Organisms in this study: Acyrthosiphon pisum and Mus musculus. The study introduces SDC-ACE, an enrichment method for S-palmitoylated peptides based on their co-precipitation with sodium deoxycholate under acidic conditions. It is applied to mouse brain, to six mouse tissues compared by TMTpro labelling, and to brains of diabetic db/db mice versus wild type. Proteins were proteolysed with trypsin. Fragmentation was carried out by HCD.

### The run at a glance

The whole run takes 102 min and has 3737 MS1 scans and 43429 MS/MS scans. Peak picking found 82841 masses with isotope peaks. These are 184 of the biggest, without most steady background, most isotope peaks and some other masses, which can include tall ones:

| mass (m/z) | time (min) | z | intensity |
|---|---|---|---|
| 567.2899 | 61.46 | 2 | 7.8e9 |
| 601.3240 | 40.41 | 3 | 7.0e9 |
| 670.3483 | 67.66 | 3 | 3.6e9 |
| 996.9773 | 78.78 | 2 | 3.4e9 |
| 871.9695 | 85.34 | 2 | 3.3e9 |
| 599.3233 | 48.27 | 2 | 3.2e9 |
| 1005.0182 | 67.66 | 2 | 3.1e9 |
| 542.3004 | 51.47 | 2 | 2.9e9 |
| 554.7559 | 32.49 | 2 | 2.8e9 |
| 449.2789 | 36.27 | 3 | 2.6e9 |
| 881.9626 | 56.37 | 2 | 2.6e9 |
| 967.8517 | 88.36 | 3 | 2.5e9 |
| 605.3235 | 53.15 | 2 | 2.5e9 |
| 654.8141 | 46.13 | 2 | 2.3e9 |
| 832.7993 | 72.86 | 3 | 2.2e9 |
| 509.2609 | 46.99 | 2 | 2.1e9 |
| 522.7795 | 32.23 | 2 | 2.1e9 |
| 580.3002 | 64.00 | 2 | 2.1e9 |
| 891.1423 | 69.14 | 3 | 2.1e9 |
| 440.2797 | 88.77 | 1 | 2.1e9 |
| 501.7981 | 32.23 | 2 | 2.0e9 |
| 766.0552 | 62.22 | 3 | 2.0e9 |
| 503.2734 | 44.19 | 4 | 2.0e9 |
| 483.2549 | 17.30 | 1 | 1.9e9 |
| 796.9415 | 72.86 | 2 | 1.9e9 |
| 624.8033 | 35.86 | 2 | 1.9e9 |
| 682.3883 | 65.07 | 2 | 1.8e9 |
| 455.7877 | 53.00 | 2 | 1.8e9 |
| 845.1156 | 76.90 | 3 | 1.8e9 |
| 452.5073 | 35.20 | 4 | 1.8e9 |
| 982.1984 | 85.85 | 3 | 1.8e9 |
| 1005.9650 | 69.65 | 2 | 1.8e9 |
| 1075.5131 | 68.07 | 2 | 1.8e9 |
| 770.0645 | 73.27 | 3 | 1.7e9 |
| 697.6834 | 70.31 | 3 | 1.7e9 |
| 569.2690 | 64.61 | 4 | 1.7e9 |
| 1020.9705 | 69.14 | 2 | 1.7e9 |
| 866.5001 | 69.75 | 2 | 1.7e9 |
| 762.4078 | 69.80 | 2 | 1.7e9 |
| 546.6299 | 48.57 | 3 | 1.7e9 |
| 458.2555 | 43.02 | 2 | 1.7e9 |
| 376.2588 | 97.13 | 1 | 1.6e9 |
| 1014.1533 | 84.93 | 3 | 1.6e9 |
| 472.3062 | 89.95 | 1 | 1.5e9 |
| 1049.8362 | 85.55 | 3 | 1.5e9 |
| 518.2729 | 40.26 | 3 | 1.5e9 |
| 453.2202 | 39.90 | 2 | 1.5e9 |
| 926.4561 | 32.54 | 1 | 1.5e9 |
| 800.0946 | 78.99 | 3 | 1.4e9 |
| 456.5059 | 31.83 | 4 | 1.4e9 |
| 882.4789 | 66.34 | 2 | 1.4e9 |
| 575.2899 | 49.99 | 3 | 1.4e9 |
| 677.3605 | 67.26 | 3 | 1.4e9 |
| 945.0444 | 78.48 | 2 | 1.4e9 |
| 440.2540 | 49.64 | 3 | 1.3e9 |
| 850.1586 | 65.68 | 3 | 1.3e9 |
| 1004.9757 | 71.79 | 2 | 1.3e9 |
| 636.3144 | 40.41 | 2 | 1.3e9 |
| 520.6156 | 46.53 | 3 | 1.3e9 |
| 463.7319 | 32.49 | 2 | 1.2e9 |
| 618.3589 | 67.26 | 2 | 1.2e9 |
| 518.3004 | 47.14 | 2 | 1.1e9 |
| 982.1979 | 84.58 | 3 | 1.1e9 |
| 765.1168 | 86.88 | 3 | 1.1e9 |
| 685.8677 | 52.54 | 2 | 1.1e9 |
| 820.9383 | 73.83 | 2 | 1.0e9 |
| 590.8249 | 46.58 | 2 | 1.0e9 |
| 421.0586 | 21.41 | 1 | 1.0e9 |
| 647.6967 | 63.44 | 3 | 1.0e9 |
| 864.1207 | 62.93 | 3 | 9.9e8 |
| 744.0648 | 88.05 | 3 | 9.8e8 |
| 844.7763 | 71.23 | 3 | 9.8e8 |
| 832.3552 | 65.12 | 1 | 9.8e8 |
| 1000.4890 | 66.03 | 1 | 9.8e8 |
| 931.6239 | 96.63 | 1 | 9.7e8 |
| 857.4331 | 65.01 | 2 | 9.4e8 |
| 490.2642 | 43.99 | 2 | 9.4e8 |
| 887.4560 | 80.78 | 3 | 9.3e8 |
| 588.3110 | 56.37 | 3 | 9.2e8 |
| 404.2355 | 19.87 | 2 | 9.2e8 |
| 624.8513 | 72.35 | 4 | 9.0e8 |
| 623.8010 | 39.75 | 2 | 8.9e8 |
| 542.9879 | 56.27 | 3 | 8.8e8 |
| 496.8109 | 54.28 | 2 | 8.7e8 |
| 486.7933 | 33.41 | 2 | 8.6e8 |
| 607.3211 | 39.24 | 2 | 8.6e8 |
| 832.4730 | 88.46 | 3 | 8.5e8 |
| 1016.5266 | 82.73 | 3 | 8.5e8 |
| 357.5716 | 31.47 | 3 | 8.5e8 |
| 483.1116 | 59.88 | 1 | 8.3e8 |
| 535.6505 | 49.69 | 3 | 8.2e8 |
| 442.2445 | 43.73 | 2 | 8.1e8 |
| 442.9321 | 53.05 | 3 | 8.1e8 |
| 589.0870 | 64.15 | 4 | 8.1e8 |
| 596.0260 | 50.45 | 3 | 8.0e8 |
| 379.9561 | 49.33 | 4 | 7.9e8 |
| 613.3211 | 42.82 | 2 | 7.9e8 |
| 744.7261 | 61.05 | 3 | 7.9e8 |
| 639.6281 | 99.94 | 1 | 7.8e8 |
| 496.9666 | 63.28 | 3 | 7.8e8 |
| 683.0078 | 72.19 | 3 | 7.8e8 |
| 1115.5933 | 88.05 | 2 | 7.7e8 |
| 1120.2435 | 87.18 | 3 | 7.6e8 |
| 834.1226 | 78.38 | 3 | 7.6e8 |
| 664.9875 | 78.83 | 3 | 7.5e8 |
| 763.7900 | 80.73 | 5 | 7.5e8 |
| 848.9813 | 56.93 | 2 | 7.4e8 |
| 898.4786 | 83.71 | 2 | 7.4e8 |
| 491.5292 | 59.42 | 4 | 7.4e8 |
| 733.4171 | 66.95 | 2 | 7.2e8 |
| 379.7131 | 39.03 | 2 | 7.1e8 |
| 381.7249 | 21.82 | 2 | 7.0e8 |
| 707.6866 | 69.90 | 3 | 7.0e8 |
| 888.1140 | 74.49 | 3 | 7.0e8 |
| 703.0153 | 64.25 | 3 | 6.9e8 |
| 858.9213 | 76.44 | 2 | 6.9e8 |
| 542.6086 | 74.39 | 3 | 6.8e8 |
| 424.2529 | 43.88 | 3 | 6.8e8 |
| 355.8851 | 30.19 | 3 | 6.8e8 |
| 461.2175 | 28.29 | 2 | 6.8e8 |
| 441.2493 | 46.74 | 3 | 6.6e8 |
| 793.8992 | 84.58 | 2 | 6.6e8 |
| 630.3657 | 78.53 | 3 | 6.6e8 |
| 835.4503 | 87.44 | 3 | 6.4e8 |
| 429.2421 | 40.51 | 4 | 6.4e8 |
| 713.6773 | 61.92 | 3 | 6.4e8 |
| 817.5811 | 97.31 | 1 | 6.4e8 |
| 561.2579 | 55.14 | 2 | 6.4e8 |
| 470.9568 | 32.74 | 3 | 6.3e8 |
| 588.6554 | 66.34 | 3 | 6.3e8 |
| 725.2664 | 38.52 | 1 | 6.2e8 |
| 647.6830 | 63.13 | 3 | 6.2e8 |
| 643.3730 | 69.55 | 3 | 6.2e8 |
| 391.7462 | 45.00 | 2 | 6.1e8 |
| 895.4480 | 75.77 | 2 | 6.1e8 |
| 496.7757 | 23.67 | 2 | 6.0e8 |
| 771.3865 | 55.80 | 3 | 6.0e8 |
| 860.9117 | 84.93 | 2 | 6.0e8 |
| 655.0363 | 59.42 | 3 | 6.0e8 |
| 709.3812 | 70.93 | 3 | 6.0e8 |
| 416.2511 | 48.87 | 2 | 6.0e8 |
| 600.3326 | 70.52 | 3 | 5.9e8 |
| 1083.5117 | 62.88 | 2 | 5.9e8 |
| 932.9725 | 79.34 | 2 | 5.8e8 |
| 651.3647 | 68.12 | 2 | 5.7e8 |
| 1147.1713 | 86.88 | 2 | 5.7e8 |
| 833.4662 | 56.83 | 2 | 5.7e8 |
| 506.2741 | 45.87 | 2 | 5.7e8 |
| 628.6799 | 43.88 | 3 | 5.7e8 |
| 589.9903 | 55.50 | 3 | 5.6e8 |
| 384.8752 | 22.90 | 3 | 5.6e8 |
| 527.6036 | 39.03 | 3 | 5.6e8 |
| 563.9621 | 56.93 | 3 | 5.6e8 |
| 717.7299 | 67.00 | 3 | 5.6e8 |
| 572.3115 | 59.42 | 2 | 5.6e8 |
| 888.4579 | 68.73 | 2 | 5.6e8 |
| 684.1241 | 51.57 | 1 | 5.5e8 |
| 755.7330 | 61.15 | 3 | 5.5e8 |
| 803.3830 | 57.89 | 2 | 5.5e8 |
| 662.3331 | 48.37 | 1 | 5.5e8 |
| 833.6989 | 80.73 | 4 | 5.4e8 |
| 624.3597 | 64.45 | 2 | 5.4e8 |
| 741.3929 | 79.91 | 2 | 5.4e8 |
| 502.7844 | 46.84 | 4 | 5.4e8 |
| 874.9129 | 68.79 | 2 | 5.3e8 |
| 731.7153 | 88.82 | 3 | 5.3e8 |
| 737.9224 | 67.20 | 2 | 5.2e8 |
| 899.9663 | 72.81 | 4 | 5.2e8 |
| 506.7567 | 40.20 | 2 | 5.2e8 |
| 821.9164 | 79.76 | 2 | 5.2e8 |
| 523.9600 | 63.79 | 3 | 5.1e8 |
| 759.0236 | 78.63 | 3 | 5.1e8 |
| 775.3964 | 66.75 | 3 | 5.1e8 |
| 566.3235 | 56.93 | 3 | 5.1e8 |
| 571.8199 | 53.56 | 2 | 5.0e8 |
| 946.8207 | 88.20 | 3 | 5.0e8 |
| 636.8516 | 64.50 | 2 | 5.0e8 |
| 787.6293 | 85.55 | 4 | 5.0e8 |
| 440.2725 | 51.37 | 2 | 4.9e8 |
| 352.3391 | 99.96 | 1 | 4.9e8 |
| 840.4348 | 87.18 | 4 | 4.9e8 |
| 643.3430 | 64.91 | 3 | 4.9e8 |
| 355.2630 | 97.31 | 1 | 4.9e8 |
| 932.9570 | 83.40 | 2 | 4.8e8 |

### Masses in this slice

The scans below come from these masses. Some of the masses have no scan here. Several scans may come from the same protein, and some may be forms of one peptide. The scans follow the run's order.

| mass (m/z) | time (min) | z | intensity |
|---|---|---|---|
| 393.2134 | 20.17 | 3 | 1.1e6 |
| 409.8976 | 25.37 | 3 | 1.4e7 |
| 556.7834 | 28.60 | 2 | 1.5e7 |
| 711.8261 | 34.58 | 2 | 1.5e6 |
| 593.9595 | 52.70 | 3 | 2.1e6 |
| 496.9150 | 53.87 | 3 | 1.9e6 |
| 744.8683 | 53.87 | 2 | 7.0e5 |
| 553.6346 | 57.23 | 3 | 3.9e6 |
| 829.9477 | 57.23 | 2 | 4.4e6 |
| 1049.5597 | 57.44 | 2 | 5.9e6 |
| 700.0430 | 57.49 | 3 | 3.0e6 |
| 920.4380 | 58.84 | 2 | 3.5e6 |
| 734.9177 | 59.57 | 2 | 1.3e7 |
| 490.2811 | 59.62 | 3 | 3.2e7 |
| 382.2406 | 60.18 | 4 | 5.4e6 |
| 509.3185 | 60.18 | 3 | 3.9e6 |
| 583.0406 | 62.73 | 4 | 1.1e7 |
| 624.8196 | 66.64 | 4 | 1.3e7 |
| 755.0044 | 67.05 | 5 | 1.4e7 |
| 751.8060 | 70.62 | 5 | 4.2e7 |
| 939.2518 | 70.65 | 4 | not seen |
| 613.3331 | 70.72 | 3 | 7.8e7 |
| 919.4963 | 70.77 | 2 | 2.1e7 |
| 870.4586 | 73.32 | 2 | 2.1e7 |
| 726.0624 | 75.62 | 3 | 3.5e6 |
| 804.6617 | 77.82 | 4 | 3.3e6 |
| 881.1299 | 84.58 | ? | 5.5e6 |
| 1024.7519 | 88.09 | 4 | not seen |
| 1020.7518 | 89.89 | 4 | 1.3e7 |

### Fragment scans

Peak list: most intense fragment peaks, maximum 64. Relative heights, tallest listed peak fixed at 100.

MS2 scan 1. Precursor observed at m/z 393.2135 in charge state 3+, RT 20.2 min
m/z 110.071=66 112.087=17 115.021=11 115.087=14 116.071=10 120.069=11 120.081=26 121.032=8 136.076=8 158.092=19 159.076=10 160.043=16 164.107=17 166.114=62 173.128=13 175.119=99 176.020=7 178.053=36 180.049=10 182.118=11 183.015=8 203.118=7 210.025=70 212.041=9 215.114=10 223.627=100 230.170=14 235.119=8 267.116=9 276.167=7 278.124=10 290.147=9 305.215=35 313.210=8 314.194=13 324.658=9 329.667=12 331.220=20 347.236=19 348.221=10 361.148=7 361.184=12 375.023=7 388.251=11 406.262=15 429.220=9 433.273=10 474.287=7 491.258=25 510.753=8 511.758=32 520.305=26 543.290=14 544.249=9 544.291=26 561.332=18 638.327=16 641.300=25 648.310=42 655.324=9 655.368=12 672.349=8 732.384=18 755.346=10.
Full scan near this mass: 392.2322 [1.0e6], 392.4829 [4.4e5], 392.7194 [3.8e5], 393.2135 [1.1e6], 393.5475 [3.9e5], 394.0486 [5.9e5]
Possible peptides:
- (+304.21)-TNPDDRR, confident
Source protein: Thymidylate synthase (Tyms, P07607)
Annotation:
112.09: imm. R-NH3
158.09: y1-NH3
166.11: y2²⁺
175.12: y1
215.11: y3-NH3²⁺
223.63: y3²⁺
305.22: whole tag
313.21: y2-H2O
314.19: y2-NH3
329.67: y5²⁺
331.22: y2
406.26: b1
429.22: y3-NH3
520.31: b2
544.25: y4-NH3
641.30: y5-NH3
732.38: b4
755.35: y6-NH3

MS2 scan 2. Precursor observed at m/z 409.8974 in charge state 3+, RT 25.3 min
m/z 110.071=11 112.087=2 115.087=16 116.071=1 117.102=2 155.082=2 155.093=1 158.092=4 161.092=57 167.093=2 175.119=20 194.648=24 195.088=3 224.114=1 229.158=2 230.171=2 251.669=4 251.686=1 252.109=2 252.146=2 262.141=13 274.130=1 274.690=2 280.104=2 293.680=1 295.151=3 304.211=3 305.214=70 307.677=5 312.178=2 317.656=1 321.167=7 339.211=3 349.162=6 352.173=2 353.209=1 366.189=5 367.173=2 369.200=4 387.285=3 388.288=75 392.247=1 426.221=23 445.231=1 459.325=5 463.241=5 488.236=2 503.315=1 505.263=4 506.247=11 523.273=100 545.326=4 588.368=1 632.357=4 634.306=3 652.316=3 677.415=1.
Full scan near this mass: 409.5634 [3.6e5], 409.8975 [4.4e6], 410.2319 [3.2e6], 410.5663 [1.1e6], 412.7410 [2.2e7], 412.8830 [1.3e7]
Possible peptides: unassigned

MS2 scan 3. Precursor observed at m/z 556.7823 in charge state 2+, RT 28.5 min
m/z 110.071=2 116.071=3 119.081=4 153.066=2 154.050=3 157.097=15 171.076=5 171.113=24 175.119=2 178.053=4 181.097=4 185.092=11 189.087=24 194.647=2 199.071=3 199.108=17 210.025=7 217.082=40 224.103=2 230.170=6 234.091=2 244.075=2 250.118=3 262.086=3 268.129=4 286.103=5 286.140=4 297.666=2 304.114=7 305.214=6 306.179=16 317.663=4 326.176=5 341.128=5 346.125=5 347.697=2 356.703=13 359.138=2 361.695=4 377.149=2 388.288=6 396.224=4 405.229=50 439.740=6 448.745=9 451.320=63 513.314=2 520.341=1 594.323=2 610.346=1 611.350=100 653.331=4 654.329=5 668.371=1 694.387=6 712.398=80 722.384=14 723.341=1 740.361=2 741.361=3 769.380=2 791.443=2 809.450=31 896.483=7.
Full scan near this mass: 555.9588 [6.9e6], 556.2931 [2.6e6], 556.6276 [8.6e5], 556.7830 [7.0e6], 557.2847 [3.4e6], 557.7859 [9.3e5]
Possible peptides:
- SESPTC(+57.02)K(+304.21), confident
Source protein: FXYD domain-containing ion transport regulator 7 (Fxyd7, P59648)
Annotation:
157.10: SP-CO internal
171.11: PT-CO internal
181.10: PT-H2O internal
185.09: SP internal
189.09: a2
199.07: b2-H2O
199.11: PT internal
217.08: b2
234.09: TC(+57.02)-CO internal
244.08: TC(+57.02)-H2O internal
262.09: TC(+57.02) internal
268.13: SPT-H2O internal
286.10: b3-H2O
286.14: SPT internal
304.11: b3
305.21: whole tag
341.13: PTC(+57.02)-H2O internal
359.14: PTC(+57.02) internal
396.22: y4-H2O²⁺
405.23: y4²⁺
439.74: y5-H2O²⁺
448.75: y5²⁺
451.32: y1
594.32: y2-NH3
611.35: y2
694.39: y3-H2O
712.40: y3
791.44: y4-H2O
809.45: y4
896.48: y5

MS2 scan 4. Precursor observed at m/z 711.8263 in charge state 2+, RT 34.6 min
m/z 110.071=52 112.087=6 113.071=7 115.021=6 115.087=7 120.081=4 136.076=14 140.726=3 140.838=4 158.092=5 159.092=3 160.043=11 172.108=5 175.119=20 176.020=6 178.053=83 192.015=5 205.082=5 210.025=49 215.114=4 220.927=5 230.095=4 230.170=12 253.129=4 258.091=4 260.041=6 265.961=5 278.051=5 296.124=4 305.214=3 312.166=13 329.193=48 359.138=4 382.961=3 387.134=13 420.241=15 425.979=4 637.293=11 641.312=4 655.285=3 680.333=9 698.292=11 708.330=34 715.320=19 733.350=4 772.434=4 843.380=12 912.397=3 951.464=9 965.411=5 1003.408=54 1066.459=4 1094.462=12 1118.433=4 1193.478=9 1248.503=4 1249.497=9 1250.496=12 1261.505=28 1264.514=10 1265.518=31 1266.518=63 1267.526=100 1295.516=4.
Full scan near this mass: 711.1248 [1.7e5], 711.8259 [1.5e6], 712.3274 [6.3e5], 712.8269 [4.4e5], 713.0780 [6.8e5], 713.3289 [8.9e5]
Possible peptides:
- (+304.21)-DC(+57.02)GAPC(+57.02)EPGR, confident
Source protein: Frizzled-7 (Fzd7, Q61090)
Annotation:
112.09: imm. R-NH3
158.09: y1-NH3
175.12: y1
215.11: y2-NH3
305.21: whole tag
312.17: y3-NH3
329.19: y3
387.13: PC(+57.02)E internal
420.24: b1
637.29: b3
680.33: a4
698.29: y6-NH3
708.33: b4
715.32: y6
843.38: y8
965.41: b6
1003.41: y9
1066.46: a7
1094.46: b7

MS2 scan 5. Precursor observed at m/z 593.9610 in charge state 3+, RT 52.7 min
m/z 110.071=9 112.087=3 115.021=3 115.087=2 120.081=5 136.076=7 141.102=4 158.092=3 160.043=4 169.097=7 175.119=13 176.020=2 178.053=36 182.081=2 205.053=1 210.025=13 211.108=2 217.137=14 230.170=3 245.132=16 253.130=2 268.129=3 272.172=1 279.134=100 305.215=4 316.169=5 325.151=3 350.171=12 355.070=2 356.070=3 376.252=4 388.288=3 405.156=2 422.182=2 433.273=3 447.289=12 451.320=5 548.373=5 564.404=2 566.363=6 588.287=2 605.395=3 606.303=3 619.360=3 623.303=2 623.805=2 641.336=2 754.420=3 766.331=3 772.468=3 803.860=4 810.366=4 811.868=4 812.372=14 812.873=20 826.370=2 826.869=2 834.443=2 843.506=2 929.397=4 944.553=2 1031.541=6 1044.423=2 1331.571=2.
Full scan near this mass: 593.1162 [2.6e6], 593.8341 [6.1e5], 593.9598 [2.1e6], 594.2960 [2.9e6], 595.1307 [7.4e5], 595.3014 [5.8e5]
Possible peptides:
- (+304.21)-QFRDYC(+57.02)AIC(+57.02)SR, fairly confident
Source protein: FHF complex subunit HOOK interacting protein 2A (Fhip2a, Q8CDM8)
Annotation:
112.09: imm. R-NH3
120.08: imm. F
136.08: imm. Y
158.09: y1-NH3
175.12: y1
305.22: whole tag
405.16: y3-NH3
422.18: y3
433.27: b1
588.29: parent-NH3³⁺
606.30: y5
623.30: b7²⁺
623.81: b7²⁺+i
766.33: y6
834.44: b4-NH3
929.40: y7
1044.42: y8

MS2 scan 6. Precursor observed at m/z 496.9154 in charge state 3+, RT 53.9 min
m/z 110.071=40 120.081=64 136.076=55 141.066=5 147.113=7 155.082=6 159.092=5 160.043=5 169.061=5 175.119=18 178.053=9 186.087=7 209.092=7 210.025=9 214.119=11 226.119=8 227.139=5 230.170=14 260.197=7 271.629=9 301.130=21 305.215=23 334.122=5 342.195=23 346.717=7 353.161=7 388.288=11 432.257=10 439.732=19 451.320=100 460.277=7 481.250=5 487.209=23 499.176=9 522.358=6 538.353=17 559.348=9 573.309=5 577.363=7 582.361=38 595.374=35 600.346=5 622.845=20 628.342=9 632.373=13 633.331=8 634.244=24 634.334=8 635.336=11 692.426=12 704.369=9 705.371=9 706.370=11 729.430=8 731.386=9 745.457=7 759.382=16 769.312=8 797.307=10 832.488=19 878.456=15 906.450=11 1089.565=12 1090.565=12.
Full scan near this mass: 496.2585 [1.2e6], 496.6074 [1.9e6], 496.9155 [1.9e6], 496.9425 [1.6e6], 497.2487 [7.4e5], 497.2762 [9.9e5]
Possible peptides:
- YHWM(+15.99)YPGSK(+304.21), confident
Source protein: Neuronal membrane glycoprotein M6-b (Gpm6b, P35803)
Annotation:
110.07: imm. H
136.08: imm. Y
159.09: imm. W
301.13: b2
305.22: whole tag
346.72: y4²⁺
451.32: y1
487.21: b3
538.35: y2
577.36: y3-H2O
595.37: y3
634.24: b4
692.43: y4
769.31: a5
797.31: b5

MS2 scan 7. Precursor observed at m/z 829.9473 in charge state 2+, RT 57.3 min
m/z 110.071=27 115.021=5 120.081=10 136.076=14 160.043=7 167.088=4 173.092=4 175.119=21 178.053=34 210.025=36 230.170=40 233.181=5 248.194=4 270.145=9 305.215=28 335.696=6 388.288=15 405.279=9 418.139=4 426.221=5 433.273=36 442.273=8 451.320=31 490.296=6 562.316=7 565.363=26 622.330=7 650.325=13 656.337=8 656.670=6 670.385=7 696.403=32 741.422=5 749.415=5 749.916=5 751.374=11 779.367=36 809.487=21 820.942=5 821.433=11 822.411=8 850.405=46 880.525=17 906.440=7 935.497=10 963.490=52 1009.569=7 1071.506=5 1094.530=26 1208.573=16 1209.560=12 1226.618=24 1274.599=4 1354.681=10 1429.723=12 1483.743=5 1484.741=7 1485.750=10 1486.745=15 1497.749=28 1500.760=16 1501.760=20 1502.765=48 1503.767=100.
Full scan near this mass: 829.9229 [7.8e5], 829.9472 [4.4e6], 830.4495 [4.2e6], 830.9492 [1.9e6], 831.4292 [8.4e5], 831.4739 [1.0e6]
Possible peptides:
- (+304.21)-QGC(+57.02)EALMNK(+304.21), confident
Source protein: Frizzled-7 (Fzd7, Q61090) (or a close relative)
Annotation:
305.22: whole tag
405.28: a1
418.14: GC(+57.02)EA internal
433.27: b1
451.32: y1
490.30: b2
565.36: y2
622.33: a3
650.33: b3
696.40: y3
751.37: a4
779.37: b4
809.49: y4
820.94: parent-H2O²⁺
821.43: parent-NH3²⁺
822.41: a5
850.41: b5
880.53: y5
935.50: a6
963.49: b6
1009.57: y6
1094.53: b7
1208.57: b8
1226.62: y8

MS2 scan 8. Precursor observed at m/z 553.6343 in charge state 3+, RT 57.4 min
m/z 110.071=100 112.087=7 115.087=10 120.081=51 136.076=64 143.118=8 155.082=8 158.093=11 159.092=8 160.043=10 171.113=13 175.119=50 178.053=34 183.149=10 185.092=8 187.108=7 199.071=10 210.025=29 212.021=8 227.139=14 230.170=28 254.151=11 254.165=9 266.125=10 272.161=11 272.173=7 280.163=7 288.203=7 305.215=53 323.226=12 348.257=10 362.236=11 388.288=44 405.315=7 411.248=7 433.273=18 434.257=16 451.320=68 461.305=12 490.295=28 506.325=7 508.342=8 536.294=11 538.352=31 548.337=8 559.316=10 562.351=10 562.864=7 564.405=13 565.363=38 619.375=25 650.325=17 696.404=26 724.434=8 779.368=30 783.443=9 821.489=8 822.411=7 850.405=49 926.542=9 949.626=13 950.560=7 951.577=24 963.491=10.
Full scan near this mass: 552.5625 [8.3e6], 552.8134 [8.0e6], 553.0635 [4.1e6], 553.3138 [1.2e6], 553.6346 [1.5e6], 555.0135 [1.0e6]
Same neutral mass as scan 7, in a different charge state and at about the same time. Recurring here: that scan's b2, b3, b4, b5, b6, y1, y2 and y3.
Possible peptides:
- (+304.21)-QGC(+57.02)EALMNK(+304.21), confident
Source protein: Frizzled-7 (Fzd7, Q61090) (or a close relative)
Annotation:
305.22: whole tag
433.27: b1
451.32: y1
490.30: b2
548.34: y2-NH3
565.36: y2
650.33: b3
696.40: y3
779.37: b4
822.41: a5
850.41: b5
963.49: b6

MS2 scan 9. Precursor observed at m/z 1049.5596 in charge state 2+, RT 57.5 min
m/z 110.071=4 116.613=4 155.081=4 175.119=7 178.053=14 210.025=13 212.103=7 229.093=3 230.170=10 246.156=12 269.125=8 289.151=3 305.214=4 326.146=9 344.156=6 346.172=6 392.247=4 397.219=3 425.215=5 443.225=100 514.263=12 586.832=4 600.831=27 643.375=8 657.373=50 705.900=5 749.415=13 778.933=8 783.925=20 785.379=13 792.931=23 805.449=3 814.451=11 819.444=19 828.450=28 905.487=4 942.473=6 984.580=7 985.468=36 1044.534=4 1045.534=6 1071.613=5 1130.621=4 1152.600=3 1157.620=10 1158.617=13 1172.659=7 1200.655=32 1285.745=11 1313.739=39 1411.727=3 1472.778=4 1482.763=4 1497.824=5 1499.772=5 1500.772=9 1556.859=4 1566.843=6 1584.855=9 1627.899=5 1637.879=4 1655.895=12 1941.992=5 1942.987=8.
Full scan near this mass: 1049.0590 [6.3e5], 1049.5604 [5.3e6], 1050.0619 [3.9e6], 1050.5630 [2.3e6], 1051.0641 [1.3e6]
Possible peptides:
- (+304.21)-SC(+57.02)K(+304.21)SELPSSAPGGGGV, confident
Source protein: FXYD domain-containing ion transport regulator 7 (Fxyd7, P59648)
Annotation:
155.08: PG internal
212.10: PGG internal
229.09: GGGG internal
269.13: PGGG internal
289.15: y4
305.21: whole tag
326.15: PGGGG internal
346.17: y5
392.25: b1
443.23: y6
514.26: y7
749.42: b8²⁺
783.93: b9-H2O²⁺
785.38: y10
792.93: b9²⁺
819.44: b10-H2O²⁺
828.45: b10²⁺
905.49: b12²⁺
984.58: b3
1071.61: b4
1172.66: a5
1200.66: b5
1285.75: a6
1313.74: b6
1497.82: b8
1556.86: a9
1566.84: b9-H2O
1584.86: b9
1627.90: a10
1637.88: b10-H2O
1655.90: b10

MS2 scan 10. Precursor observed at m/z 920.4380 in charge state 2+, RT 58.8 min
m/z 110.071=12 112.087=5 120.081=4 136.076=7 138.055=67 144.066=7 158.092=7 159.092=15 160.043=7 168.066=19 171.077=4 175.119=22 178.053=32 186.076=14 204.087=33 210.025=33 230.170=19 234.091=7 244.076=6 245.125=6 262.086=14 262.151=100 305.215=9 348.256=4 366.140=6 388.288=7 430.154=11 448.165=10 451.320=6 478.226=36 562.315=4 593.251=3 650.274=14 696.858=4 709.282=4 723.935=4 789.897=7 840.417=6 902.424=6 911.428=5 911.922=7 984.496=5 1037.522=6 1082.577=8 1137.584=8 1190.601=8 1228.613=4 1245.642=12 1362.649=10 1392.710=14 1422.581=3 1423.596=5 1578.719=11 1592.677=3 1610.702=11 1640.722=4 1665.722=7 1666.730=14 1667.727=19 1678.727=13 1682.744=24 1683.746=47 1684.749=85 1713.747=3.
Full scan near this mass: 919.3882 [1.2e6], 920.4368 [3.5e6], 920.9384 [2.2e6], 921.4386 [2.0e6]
Possible peptides:
- C(+57.02)TWFYK(+304.21)GDTDSR, confident
Source protein: SEC23-interacting protein (Sec23ip, Q6NZC7)
Annotation:
112.09: imm. R-NH3
120.08: imm. F
136.08: imm. Y
158.09: y1-NH3
159.09: imm. W
175.12: y1
234.09: a2
244.08: b2-H2O
245.13: y2-NH3
262.09: b2
262.15: y2
305.22: whole tag
430.15: b3-H2O
448.17: b3
478.23: y4
593.25: y5
650.27: y6
696.86: y9²⁺
789.90: y10²⁺
840.42: y11²⁺
911.43: parent-H2O²⁺
911.92: parent-NH3²⁺
1082.58: y7
1190.60: b6
1228.61: y8-NH3
1245.64: y8
1362.65: b8
1392.71: y9
1578.72: b10

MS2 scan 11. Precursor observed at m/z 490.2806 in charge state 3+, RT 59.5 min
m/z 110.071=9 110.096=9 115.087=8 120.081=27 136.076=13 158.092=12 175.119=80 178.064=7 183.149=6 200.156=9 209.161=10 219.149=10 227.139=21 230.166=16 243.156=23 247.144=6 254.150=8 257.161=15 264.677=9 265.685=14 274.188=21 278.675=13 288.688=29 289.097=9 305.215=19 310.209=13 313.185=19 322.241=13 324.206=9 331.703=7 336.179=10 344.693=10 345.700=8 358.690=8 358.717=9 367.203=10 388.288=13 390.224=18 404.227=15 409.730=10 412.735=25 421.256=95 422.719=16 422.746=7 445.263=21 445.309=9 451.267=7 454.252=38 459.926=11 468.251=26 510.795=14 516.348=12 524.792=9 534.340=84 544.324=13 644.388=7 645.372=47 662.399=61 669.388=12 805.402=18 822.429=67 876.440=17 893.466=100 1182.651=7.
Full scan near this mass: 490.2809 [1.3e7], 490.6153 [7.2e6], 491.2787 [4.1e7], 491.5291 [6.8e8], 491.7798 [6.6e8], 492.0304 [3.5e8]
Possible peptides:
- (+304.21)-SVANMQLFVR, fairly confident
Source protein: Fau protein (fau, Q91V99)
Annotation:
120.08: imm. F
158.09: y1-NH3
175.12: y1
257.16: y2-NH3
274.19: y2
305.22: whole tag
331.70: y5²⁺
404.23: y3-NH3
421.26: y3
534.34: y4
645.37: y5-NH3
662.40: y5

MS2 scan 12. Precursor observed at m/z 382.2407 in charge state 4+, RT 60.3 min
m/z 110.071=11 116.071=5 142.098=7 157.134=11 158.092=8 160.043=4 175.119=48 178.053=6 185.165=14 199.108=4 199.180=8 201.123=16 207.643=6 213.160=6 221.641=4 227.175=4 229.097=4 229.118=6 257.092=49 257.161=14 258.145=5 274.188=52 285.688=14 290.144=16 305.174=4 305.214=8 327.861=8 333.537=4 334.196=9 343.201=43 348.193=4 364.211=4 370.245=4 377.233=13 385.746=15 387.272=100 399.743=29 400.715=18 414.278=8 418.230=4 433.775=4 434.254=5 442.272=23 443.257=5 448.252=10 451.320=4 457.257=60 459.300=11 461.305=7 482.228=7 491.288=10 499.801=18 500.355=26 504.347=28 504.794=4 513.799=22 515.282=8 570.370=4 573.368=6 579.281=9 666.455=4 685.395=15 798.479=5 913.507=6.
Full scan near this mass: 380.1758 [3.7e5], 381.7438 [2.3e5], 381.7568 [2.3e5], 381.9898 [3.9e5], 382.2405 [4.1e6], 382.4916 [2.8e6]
Possible peptides:
- HK(+304.21)DIDILIVR, confident
Source protein: Isocitrate dehydrogenase [NAD] subunit gamma 1, mitochondrial (Idh3g, P70404)
Annotation:
110.07: imm. H
158.09: y1-NH3
175.12: y1
185.17: IV-CO internal
199.18: IL-CO internal
201.12: DI-CO internal
213.16: IV internal
227.18: IL internal
229.12: DI internal
257.16: y2-NH3
274.19: y2
285.69: b2²⁺
305.17: b5³⁺
305.21: whole tag
334.20: b3-H2O²⁺
343.20: b3²⁺
370.25: y3-NH3
387.27: y3
399.74: b4²⁺
448.25: b5-H2O²⁺
457.26: b5²⁺
500.36: y4
504.79: b6-H2O²⁺
513.80: b6²⁺
570.37: b2
685.40: b3
798.48: b4
913.51: b5

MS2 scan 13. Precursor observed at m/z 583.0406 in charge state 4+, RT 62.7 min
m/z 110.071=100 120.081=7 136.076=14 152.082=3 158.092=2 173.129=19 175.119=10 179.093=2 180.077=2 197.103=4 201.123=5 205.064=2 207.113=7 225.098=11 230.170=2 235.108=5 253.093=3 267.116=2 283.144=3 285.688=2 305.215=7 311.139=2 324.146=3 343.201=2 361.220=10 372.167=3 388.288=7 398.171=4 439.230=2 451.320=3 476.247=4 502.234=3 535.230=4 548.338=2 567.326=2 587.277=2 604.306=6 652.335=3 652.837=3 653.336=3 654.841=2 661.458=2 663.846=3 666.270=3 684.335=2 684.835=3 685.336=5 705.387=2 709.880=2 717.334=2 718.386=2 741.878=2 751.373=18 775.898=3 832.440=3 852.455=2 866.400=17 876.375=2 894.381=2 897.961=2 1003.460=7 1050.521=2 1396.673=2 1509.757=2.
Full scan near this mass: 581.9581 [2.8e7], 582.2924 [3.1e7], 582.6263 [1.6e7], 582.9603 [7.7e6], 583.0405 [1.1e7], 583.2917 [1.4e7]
Possible peptides:
- HSFYMLDK(+304.21)HDFQDSVR, confident
Source protein: Integrin alpha-1 (Itga1, Q3V3R4)
Annotation:
110.07: imm. H
120.08: imm. F
136.08: imm. Y
158.09: y1-NH3
175.12: y1
197.10: a2
207.11: SF-CO internal
225.10: b2
235.11: SF internal
253.09: HD internal
283.14: FY-CO internal
305.22: whole tag
311.14: FY internal
361.22: y3
372.17: b3
398.17: SFY internal
476.25: y4
502.23: y8²⁺
535.23: b4
548.34: DK(+304.21) internal
587.28: y5-NH3
604.31: y5
653.34: y13³⁺
654.84: b8-H2O²⁺
663.85: b8²⁺
666.27: b5
718.39: y9²⁺
751.37: y6
775.90: y10²⁺
832.44: y11²⁺
866.40: y7
876.38: b7-H2O
894.38: b7
897.96: y12²⁺
1003.46: y8

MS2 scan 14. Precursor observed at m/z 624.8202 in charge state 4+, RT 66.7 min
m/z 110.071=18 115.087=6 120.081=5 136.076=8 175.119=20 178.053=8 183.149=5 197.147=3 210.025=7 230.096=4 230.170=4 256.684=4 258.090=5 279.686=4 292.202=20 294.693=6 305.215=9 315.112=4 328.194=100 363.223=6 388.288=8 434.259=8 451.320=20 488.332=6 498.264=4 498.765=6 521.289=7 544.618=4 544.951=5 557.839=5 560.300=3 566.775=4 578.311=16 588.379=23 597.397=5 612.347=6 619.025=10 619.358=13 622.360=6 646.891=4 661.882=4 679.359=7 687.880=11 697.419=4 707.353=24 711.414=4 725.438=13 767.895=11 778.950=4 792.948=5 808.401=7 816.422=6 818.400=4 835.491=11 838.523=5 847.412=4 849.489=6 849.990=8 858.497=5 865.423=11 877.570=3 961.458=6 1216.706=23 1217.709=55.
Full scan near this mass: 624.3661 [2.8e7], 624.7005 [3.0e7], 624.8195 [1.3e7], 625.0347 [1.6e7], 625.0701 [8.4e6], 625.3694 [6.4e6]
Possible peptides:
- (+304.21)-ESGETGPC(+57.02)MEYLLHHK(+304.21), confident
Source protein: FHF complex subunit HOOK interacting protein 2A (Fhip2a, Q8CDM8)
Annotation:
110.07: imm. H
136.08: imm. Y
294.69: y2²⁺
305.22: whole tag
315.11: GPC(+57.02) internal
363.22: y3²⁺
434.26: b1
451.32: y1
521.29: b2
544.62: y10³⁺
544.95: y10³⁺+i
557.84: y6²⁺
560.30: b3-H2O
578.31: b3
588.38: y2
622.36: y7²⁺
679.36: a4
687.88: y8²⁺
707.35: b4
725.44: y3
767.90: y9²⁺
808.40: b5
816.42: y10²⁺
838.52: y4
847.41: b6-H2O
865.42: b6

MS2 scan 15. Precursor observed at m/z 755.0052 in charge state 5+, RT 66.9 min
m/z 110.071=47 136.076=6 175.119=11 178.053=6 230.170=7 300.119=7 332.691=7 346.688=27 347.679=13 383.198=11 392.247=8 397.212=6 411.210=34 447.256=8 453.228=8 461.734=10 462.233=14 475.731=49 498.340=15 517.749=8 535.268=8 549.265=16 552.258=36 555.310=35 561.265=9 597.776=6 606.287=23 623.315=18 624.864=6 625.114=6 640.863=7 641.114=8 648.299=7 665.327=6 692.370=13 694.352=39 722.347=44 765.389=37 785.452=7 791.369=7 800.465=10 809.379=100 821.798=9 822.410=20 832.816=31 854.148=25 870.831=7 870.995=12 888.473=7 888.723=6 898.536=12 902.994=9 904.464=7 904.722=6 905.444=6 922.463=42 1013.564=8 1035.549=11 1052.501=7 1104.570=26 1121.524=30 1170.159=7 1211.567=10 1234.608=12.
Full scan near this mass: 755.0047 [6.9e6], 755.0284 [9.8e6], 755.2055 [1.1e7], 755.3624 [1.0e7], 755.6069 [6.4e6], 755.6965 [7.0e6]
Possible peptides:
- (+304.21)-SYHEEFNPPK(+304.21)EPM(+15.99)K(+304.21)DDITGEPLIR, confident
Source protein: Adenylate kinase 2, mitochondrial (Ak2, Q9WTP6)
Annotation:
110.07: imm. H
136.08: imm. Y
175.12: y1
346.69: b3²⁺
392.25: b1
411.21: b4²⁺
475.73: b5²⁺
498.34: y4
549.27: b6²⁺
555.31: b2
597.78: b7-NH3²⁺
606.29: b7²⁺
692.37: b3
785.45: y7
821.80: y16³⁺
854.15: y17³⁺
871.00: y13-CH4SO²⁺
898.54: y8
902.99: y13²⁺
1013.56: y9
1211.57: b7

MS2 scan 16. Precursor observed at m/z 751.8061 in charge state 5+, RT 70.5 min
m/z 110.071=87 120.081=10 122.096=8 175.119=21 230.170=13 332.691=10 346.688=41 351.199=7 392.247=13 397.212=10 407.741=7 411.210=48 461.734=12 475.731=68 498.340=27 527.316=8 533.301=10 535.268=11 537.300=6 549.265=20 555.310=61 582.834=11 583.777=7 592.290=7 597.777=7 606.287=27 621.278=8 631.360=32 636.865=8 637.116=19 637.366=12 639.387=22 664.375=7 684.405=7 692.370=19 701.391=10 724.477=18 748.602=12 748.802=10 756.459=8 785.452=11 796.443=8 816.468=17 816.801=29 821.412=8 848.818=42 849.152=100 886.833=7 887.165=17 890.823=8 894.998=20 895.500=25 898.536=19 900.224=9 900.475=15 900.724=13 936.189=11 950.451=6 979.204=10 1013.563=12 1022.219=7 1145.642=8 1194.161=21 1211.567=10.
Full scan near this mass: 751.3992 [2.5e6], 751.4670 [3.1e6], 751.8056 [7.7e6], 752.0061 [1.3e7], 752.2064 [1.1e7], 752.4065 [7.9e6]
Relative to scan 15, the neutral mass is about 16.00 Da lighter. The peaks in common include that scan's b6²⁺, b7, b7²⁺, y1, y4, y7, y8 and y9. Moved by the same mass, divided by the ion's charge: that scan's y13²⁺ to 895.00, y16³⁺ to 816.47, y17³⁺ to 848.82.
Possible peptides:
- (+304.21)-SYHEEFNPPK(+304.21)EPMK(+304.21)DDITGEPLIR, confident
Source protein: Adenylate kinase 2, mitochondrial (Ak2, Q9WTP6)
Annotation:
110.07: imm. H
120.08: imm. F
175.12: y1
346.69: b3²⁺
392.25: b1
411.21: b4²⁺
475.73: b5²⁺
498.34: y4
527.32: a2
537.30: b2-H2O
549.27: b6²⁺
555.31: b2
597.78: b7-NH3²⁺
606.29: b7²⁺
664.38: a3
684.41: y6
692.37: b3
756.46: PPK(+304.21)E internal
785.45: y7
816.47: y16³⁺
816.80: y16³⁺+i
821.41: b4
848.82: y17³⁺
849.15: y17³⁺+i
886.83: y18³⁺
887.17: y18³⁺+i
895.00: y13²⁺
895.50: y13²⁺+i
898.54: y8
950.45: b5
1013.56: y9
1211.57: b7

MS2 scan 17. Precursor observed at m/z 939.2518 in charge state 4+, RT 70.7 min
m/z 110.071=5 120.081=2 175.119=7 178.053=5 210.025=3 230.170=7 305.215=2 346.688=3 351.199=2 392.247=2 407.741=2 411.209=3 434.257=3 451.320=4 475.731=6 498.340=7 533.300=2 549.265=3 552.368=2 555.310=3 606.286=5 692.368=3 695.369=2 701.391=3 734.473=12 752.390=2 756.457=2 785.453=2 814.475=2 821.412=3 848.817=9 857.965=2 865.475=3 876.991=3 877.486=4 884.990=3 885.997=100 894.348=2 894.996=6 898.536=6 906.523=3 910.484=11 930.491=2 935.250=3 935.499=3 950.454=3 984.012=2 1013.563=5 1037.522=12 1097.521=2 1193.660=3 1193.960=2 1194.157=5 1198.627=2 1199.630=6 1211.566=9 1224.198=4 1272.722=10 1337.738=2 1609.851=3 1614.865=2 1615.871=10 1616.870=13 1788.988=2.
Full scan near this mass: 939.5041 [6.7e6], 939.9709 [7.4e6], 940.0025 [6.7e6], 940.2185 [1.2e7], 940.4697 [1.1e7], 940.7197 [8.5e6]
Possible peptides: none found

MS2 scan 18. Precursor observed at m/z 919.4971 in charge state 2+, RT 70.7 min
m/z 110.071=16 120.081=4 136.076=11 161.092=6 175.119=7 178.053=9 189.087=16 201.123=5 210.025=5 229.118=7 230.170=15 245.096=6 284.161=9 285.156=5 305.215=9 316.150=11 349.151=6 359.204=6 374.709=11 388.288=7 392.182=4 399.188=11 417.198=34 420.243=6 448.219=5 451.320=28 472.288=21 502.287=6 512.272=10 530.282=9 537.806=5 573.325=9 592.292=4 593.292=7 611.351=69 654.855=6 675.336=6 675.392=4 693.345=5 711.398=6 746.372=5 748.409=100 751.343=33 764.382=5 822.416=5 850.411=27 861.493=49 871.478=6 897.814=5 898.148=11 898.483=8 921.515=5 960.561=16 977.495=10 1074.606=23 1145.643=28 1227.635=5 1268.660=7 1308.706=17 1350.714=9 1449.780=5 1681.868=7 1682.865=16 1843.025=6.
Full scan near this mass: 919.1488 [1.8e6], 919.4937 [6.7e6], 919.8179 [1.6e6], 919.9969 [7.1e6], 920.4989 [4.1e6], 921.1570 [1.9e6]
Possible peptides:
- TSLDLYANVIHC(+57.02)K(+304.21), confident
Source protein: Isocitrate dehydrogenase [NAD] subunit gamma 1, mitochondrial (Idh3g, P70404)
Annotation:
110.07: imm. H
136.08: imm. Y
161.09: a2
189.09: b2
201.12: SL internal
229.12: LD internal
284.16: b3-H2O
285.16: ANV internal
305.22: whole tag
316.15: SLD internal
349.15: YAN internal
392.18: DLY internal
399.19: b4-H2O
417.20: b4
448.22: YANV internal
451.32: y1
502.29: a5
512.27: b5-H2O
530.28: b5
537.81: y6²⁺
573.33: y7²⁺
611.35: y2
654.86: y8²⁺
675.34: b6-H2O
693.35: b6
711.40: y9²⁺
746.37: b7-H2O
748.41: y3
764.38: b7
861.49: y4
960.56: y5
977.50: b9
1074.61: y6
1145.64: y7
1227.64: b11
1308.71: y8

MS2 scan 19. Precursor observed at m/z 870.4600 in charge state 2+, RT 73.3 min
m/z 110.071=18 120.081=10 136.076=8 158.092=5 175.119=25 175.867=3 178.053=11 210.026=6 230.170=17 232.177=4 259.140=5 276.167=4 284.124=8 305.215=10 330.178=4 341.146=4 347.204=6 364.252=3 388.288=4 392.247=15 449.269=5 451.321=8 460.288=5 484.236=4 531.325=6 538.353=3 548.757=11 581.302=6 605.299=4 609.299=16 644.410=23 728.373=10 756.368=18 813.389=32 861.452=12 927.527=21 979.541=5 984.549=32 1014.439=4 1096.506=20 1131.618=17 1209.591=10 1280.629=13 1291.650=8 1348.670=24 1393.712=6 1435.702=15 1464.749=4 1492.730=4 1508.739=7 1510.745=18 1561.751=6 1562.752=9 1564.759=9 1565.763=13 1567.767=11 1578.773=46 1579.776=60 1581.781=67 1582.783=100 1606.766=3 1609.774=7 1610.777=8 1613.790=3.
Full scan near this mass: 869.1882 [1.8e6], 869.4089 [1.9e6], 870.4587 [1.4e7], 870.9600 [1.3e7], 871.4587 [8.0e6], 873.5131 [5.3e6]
Possible peptides:
- (+304.21)-SGC(+57.02)FGPGELALATR, confident
Source protein: Tumor necrosis factor alpha-induced protein 8-like protein 2 (Tnfaip8l2, Q9D8Y7)
Annotation:
120.08: imm. F
158.09: y1-NH3
175.12: y1
259.14: y2-NH3
276.17: y2
284.12: PGE internal
305.22: whole tag
330.18: y3-NH3
341.15: GPGE internal
347.20: y3
364.25: a1
392.25: b1
449.27: b2
460.29: y4
531.33: y5
581.30: a3
609.30: b3
644.41: y6
728.37: a4
756.37: b4
813.39: b5
861.45: parent-H2O²⁺
927.53: y9
984.55: y10
1096.51: b8
1131.62: y11
1209.59: b9
1280.63: b10
1291.65: y12
1348.67: y13
1393.71: b11
1464.75: b12

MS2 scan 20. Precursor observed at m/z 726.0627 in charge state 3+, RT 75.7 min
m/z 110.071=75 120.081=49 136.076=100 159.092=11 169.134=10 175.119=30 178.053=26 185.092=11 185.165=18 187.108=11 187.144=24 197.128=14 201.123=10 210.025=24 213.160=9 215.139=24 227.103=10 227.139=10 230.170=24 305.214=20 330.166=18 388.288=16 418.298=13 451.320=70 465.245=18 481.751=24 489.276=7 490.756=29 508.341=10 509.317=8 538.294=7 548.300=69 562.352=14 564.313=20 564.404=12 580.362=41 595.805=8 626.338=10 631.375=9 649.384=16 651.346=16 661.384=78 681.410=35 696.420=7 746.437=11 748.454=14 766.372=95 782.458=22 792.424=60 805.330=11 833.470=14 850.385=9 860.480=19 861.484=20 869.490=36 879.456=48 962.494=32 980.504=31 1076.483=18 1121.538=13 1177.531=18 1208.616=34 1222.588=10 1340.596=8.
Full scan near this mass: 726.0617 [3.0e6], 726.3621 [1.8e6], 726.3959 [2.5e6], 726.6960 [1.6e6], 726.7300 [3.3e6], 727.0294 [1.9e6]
Possible peptides:
- (+304.21)-C(+57.02)VSDLTLDVSTTEK(+304.21), confident
Source protein: Integrin alpha-1 (Itga1, Q3V3R4)
Annotation:
305.21: whole tag
330.17: DLT internal
451.32: y1
465.25: b1
538.29: y12³⁺
562.35: y2-H2O
564.31: b2
580.36: y2
651.35: b3
681.41: y3
766.37: b4
782.46: y4
869.49: y5
879.46: b5
962.49: b6-H2O
980.50: b6
1208.62: b8

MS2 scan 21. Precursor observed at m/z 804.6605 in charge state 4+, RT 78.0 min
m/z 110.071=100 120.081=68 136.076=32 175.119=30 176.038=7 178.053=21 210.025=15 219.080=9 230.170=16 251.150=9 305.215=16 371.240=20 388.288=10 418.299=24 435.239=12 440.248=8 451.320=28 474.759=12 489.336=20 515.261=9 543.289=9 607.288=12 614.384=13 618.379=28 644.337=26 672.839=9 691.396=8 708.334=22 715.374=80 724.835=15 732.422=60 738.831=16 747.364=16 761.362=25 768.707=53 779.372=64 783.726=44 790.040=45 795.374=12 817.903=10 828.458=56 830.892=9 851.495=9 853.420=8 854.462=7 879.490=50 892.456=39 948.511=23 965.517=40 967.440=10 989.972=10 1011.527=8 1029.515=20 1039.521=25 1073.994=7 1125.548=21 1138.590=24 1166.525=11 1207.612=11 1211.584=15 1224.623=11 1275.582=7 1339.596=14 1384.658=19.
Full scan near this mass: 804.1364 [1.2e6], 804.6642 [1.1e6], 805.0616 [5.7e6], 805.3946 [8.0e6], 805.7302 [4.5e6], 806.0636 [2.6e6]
Possible peptides:
- (+304.21)-GTQAPK(+304.21)LAEN(+0.98)FC(+57.02)VC(+57.02)HLATGDM(+15.99)LR as its M+1 isotope, tentative
- (+304.21)-GTQ(+0.98)APK(+304.21)LAENFC(+57.02)VC(+57.02)HLATGDM(+15.99)LR as its M+1 isotope, doubtful
- (+304.21)-GTQAPK(+304.21)LAENFC(+57.02)VC(+57.02)HLATGDM(+15.99)LR as its M+2 isotope, doubtful
The extra dalton could be deamidation or an isotope peak.
Source protein: Adenylate kinase 2, mitochondrial (Ak2, Q9WTP6)
Annotation for the leading candidate:
110.07: imm. H
120.08: imm. F
175.12: y1
305.22: whole tag
371.24: y3-CH4SO
435.24: y3
515.26: y9²⁺
543.29: y5-CH4SO
607.29: y5
644.34: y6-CH4SO
708.33: y6
715.37: y7-CH4SO
761.36: y7-H2O
779.37: y7
828.46: y8-CH4SO
892.46: y8
965.52: y9-CH4SO
1029.52: y9
1125.55: y10-CH4SO
1224.62: y11-CH4SO

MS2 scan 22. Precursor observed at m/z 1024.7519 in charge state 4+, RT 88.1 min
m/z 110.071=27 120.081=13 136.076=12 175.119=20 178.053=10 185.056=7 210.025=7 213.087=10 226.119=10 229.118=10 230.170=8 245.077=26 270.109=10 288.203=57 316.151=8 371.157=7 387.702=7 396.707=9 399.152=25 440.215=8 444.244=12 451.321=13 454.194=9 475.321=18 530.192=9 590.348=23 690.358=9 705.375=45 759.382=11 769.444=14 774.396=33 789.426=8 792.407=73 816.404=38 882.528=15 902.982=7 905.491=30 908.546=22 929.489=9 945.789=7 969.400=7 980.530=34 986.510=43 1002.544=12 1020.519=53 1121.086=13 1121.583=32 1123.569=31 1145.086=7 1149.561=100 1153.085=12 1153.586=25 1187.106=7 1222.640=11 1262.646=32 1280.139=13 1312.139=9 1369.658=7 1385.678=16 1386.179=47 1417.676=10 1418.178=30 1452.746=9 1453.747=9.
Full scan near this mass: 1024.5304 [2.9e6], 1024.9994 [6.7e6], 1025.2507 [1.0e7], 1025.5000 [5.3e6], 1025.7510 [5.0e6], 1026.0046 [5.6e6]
Possible peptides:
- (+304.21)-GIDDSLDEIPDGEMPQVDHLVFM(+15.99)VHGIGPVC(+57.02)DLR, fairly confident
- (+304.21)-GIDDSLDEIPDGEM(+15.99)PQVDHLVFMVHGIGPVC(+57.02)DLR, doubtful
The fragments leave the site open.
Source protein: SEC23-interacting protein (Sec23ip, Q6NZC7)
Annotation for the leading candidate:
110.07: imm. H
120.08: imm. F
175.12: y1
213.09: PD internal
226.12: PQ internal
229.12: ID internal
245.08: DE internal
270.11: PDG internal
288.20: y2
316.15: DSL internal
399.15: PDGE internal
440.22: PQVD internal
475.32: b2
530.19: PDGEM internal
590.35: b3
690.36: PQVDHL internal
705.38: b4
759.38: y6
774.40: b5-H2O
792.41: b5
816.40: y7
905.49: b6
929.49: y8
986.51: y9
1020.52: b7
1121.09: y20-CH4SO²⁺
1121.58: y20-CH4SO²⁺+i
1123.57: y10
1149.56: b8
1153.09: y20²⁺
1153.59: y20²⁺+i
1222.64: y11
1262.65: b9
1385.68: y25-CH4SO²⁺
1386.18: y25-CH4SO²⁺+i
1417.68: y25²⁺
1418.18: y25²⁺+i
1452.75: y13-CH4SO
1453.75: y13-CH4SO+i

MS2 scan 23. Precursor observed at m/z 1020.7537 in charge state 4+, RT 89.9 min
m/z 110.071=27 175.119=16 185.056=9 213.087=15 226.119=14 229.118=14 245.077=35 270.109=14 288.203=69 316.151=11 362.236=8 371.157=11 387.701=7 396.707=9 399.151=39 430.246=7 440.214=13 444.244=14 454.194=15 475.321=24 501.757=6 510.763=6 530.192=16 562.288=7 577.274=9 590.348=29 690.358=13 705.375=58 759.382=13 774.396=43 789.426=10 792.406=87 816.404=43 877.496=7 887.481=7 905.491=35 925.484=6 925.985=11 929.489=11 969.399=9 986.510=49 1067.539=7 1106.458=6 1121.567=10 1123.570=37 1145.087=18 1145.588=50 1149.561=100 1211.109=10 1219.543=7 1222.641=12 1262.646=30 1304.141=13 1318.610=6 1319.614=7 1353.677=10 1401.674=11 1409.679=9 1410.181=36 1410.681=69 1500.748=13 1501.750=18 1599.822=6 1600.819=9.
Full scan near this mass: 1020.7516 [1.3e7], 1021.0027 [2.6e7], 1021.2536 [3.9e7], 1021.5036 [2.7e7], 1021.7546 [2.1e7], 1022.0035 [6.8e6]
Against scan 22, this peptide measures about 15.99 Da lighter. The peaks in common include that scan's y1, y2, y6, y7, y8, y9, y10 and y11. Shifted by that mass, divided by the ion's charge: scan 22's y20²⁺ to 1145.09, y25²⁺ to 1409.68.
Possible peptides:
- (+304.21)-GIDDSLDEIPDGEMPQVDHLVFMVHGIGPVC(+57.02)DLR, confident
Source protein: SEC23-interacting protein (Sec23ip, Q6NZC7)
Annotation:
110.07: imm. H
175.12: y1
213.09: PD internal
226.12: PQ internal
229.12: ID internal
245.08: DE internal
270.11: PDG internal
288.20: y2
316.15: DSL internal
362.24: b1
399.15: PDGE internal
440.21: PQVD internal
475.32: b2
530.19: PDGEM internal
562.29: y10²⁺
577.27: PQVDH internal
590.35: b3
690.36: PQVDHL internal
705.38: b4
759.38: y6
774.40: b5-H2O
792.41: b5
816.40: y7
877.50: a6
887.48: b6-H2O
905.49: b6
925.48: y16²⁺
925.99: y16²⁺+i
929.49: y8
986.51: y9
1121.57: a8
1123.57: y10
1145.09: y20²⁺
1149.56: b8
1222.64: y11
1262.65: b9
1353.68: y12
1409.68: y25²⁺
1500.75: y13
1501.75: y13+i
1599.82: y14
1600.82: y14+i

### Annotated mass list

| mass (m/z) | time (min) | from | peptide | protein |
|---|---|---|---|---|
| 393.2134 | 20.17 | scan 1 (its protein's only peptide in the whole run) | (+304.21)-TNPDDRR | Tyms (rests on one peptide) |
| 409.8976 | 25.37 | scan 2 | unknown | - |
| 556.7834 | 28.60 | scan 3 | SESPTC(+57.02)K(+304.21) | Fxyd7 |
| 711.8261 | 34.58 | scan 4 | (+304.21)-DC(+57.02)GAPC(+57.02)EPGR | Fzd7 |
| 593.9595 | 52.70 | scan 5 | (+304.21)-QFRDYC(+57.02)AIC(+57.02)SR | Fhip2a |
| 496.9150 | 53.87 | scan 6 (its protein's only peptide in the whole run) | YHWM(+15.99)YPGSK(+304.21) | Gpm6b (rests on one peptide) |
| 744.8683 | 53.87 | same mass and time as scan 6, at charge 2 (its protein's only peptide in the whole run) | YHWM(+15.99)YPGSK(+304.21) | Gpm6b (rests on one peptide) |
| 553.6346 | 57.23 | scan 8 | (+304.21)-QGC(+57.02)EALMNK(+304.21) | Fzd7 (or a close relative) |
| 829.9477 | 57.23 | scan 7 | (+304.21)-QGC(+57.02)EALMNK(+304.21) | Fzd7 (or a close relative) |
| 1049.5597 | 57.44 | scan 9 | (+304.21)-SC(+57.02)K(+304.21)SELPSSAPGGGGV | Fxyd7 |
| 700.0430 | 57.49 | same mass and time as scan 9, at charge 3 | (+304.21)-SC(+57.02)K(+304.21)SELPSSAPGGGGV | Fxyd7 |
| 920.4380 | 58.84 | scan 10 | C(+57.02)TWFYK(+304.21)GDTDSR | Sec23ip |
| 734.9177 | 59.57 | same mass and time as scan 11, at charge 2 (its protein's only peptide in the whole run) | (+304.21)-SVANMQLFVR | fau (rests on one peptide) |
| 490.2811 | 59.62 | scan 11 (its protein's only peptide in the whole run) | (+304.21)-SVANMQLFVR | fau (rests on one peptide) |
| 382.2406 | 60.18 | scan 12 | HK(+304.21)DIDILIVR | Idh3g |
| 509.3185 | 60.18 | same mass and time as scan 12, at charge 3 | HK(+304.21)DIDILIVR | Idh3g |
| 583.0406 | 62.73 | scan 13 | HSFYMLDK(+304.21)HDFQDSVR | Itga1 |
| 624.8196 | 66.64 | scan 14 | (+304.21)-ESGETGPC(+57.02)MEYLLHHK(+304.21) | Fhip2a |
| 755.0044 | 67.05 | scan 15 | (+304.21)-SYHEEFNPPK(+304.21)EPM(+15.99)K(+304.21)DDITGEPLIR | Ak2 |
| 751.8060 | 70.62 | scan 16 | (+304.21)-SYHEEFNPPK(+304.21)EPMK(+304.21)DDITGEPLIR | Ak2 |
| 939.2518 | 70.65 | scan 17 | unknown | - |
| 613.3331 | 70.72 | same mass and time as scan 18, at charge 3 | TSLDLYANVIHC(+57.02)K(+304.21) | Idh3g |
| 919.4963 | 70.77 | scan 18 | TSLDLYANVIHC(+57.02)K(+304.21) | Idh3g |
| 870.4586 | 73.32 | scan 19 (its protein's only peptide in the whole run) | (+304.21)-SGC(+57.02)FGPGELALATR | Tnfaip8l2 (rests on one peptide) |
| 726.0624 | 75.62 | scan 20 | (+304.21)-C(+57.02)VSDLTLDVSTTEK(+304.21) | Itga1 |
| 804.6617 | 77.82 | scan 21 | (+304.21)-GTQAPK(+304.21)LAEN(+0.98)FC(+57.02)VC(+57.02)HLATGDM(+15.99)LR as its M+1 isotope (uncertain) | Ak2 |
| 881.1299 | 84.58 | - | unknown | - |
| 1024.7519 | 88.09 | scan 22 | (+304.21)-GIDDSLDEIPDGEMPQVDHLVFM(+15.99)VHGIGPVC(+57.02)DLR (site uncertain) | Sec23ip |
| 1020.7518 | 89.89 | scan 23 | (+304.21)-GIDDSLDEIPDGEMPQVDHLVFMVHGIGPVC(+57.02)DLR | Sec23ip |

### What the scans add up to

- Scans 3 and 9: 2 peptides of FXYD domain-containing ion transport regulator 7 (Fxyd7, P59648). These scans cover residues 58-80 of its 80 residues.
- Scans 4, 7 and 8: 2 peptides of Frizzled-7 (Fzd7, Q61090). These scans cover residues 129-137 and 227-236 of its 572 residues. 1 of the peptides could also come from a close relative.
- Scans 5 and 14: 2 peptides of FHF complex subunit HOOK interacting protein 2A (Fhip2a, Q8CDM8). These scans cover residues 71-86 and 600-610 of its 764 residues.
- Scans 10, 22 and 23: 2 peptides of SEC23-interacting protein (Sec23ip, Q6NZC7). These scans cover residues 339-350 and 423-456 of its 998 residues.
- Scans 12 and 18: 2 peptides of Isocitrate dehydrogenase [NAD] subunit gamma 1, mitochondrial (Idh3g, P70404). These scans cover residues 137-149 and 158-167 of its 393 residues.
- Scans 13 and 20: 2 peptides of Integrin alpha-1 (Itga1, Q3V3R4). These scans cover residues 758-773 and 813-826 of its 1179 residues.
- Scans 15, 16 and 21: 2 peptides of Adenylate kinase 2, mitochondrial (Ak2, Q9WTP6). These scans cover residues 29-51 and 151-174 of its 239 residues.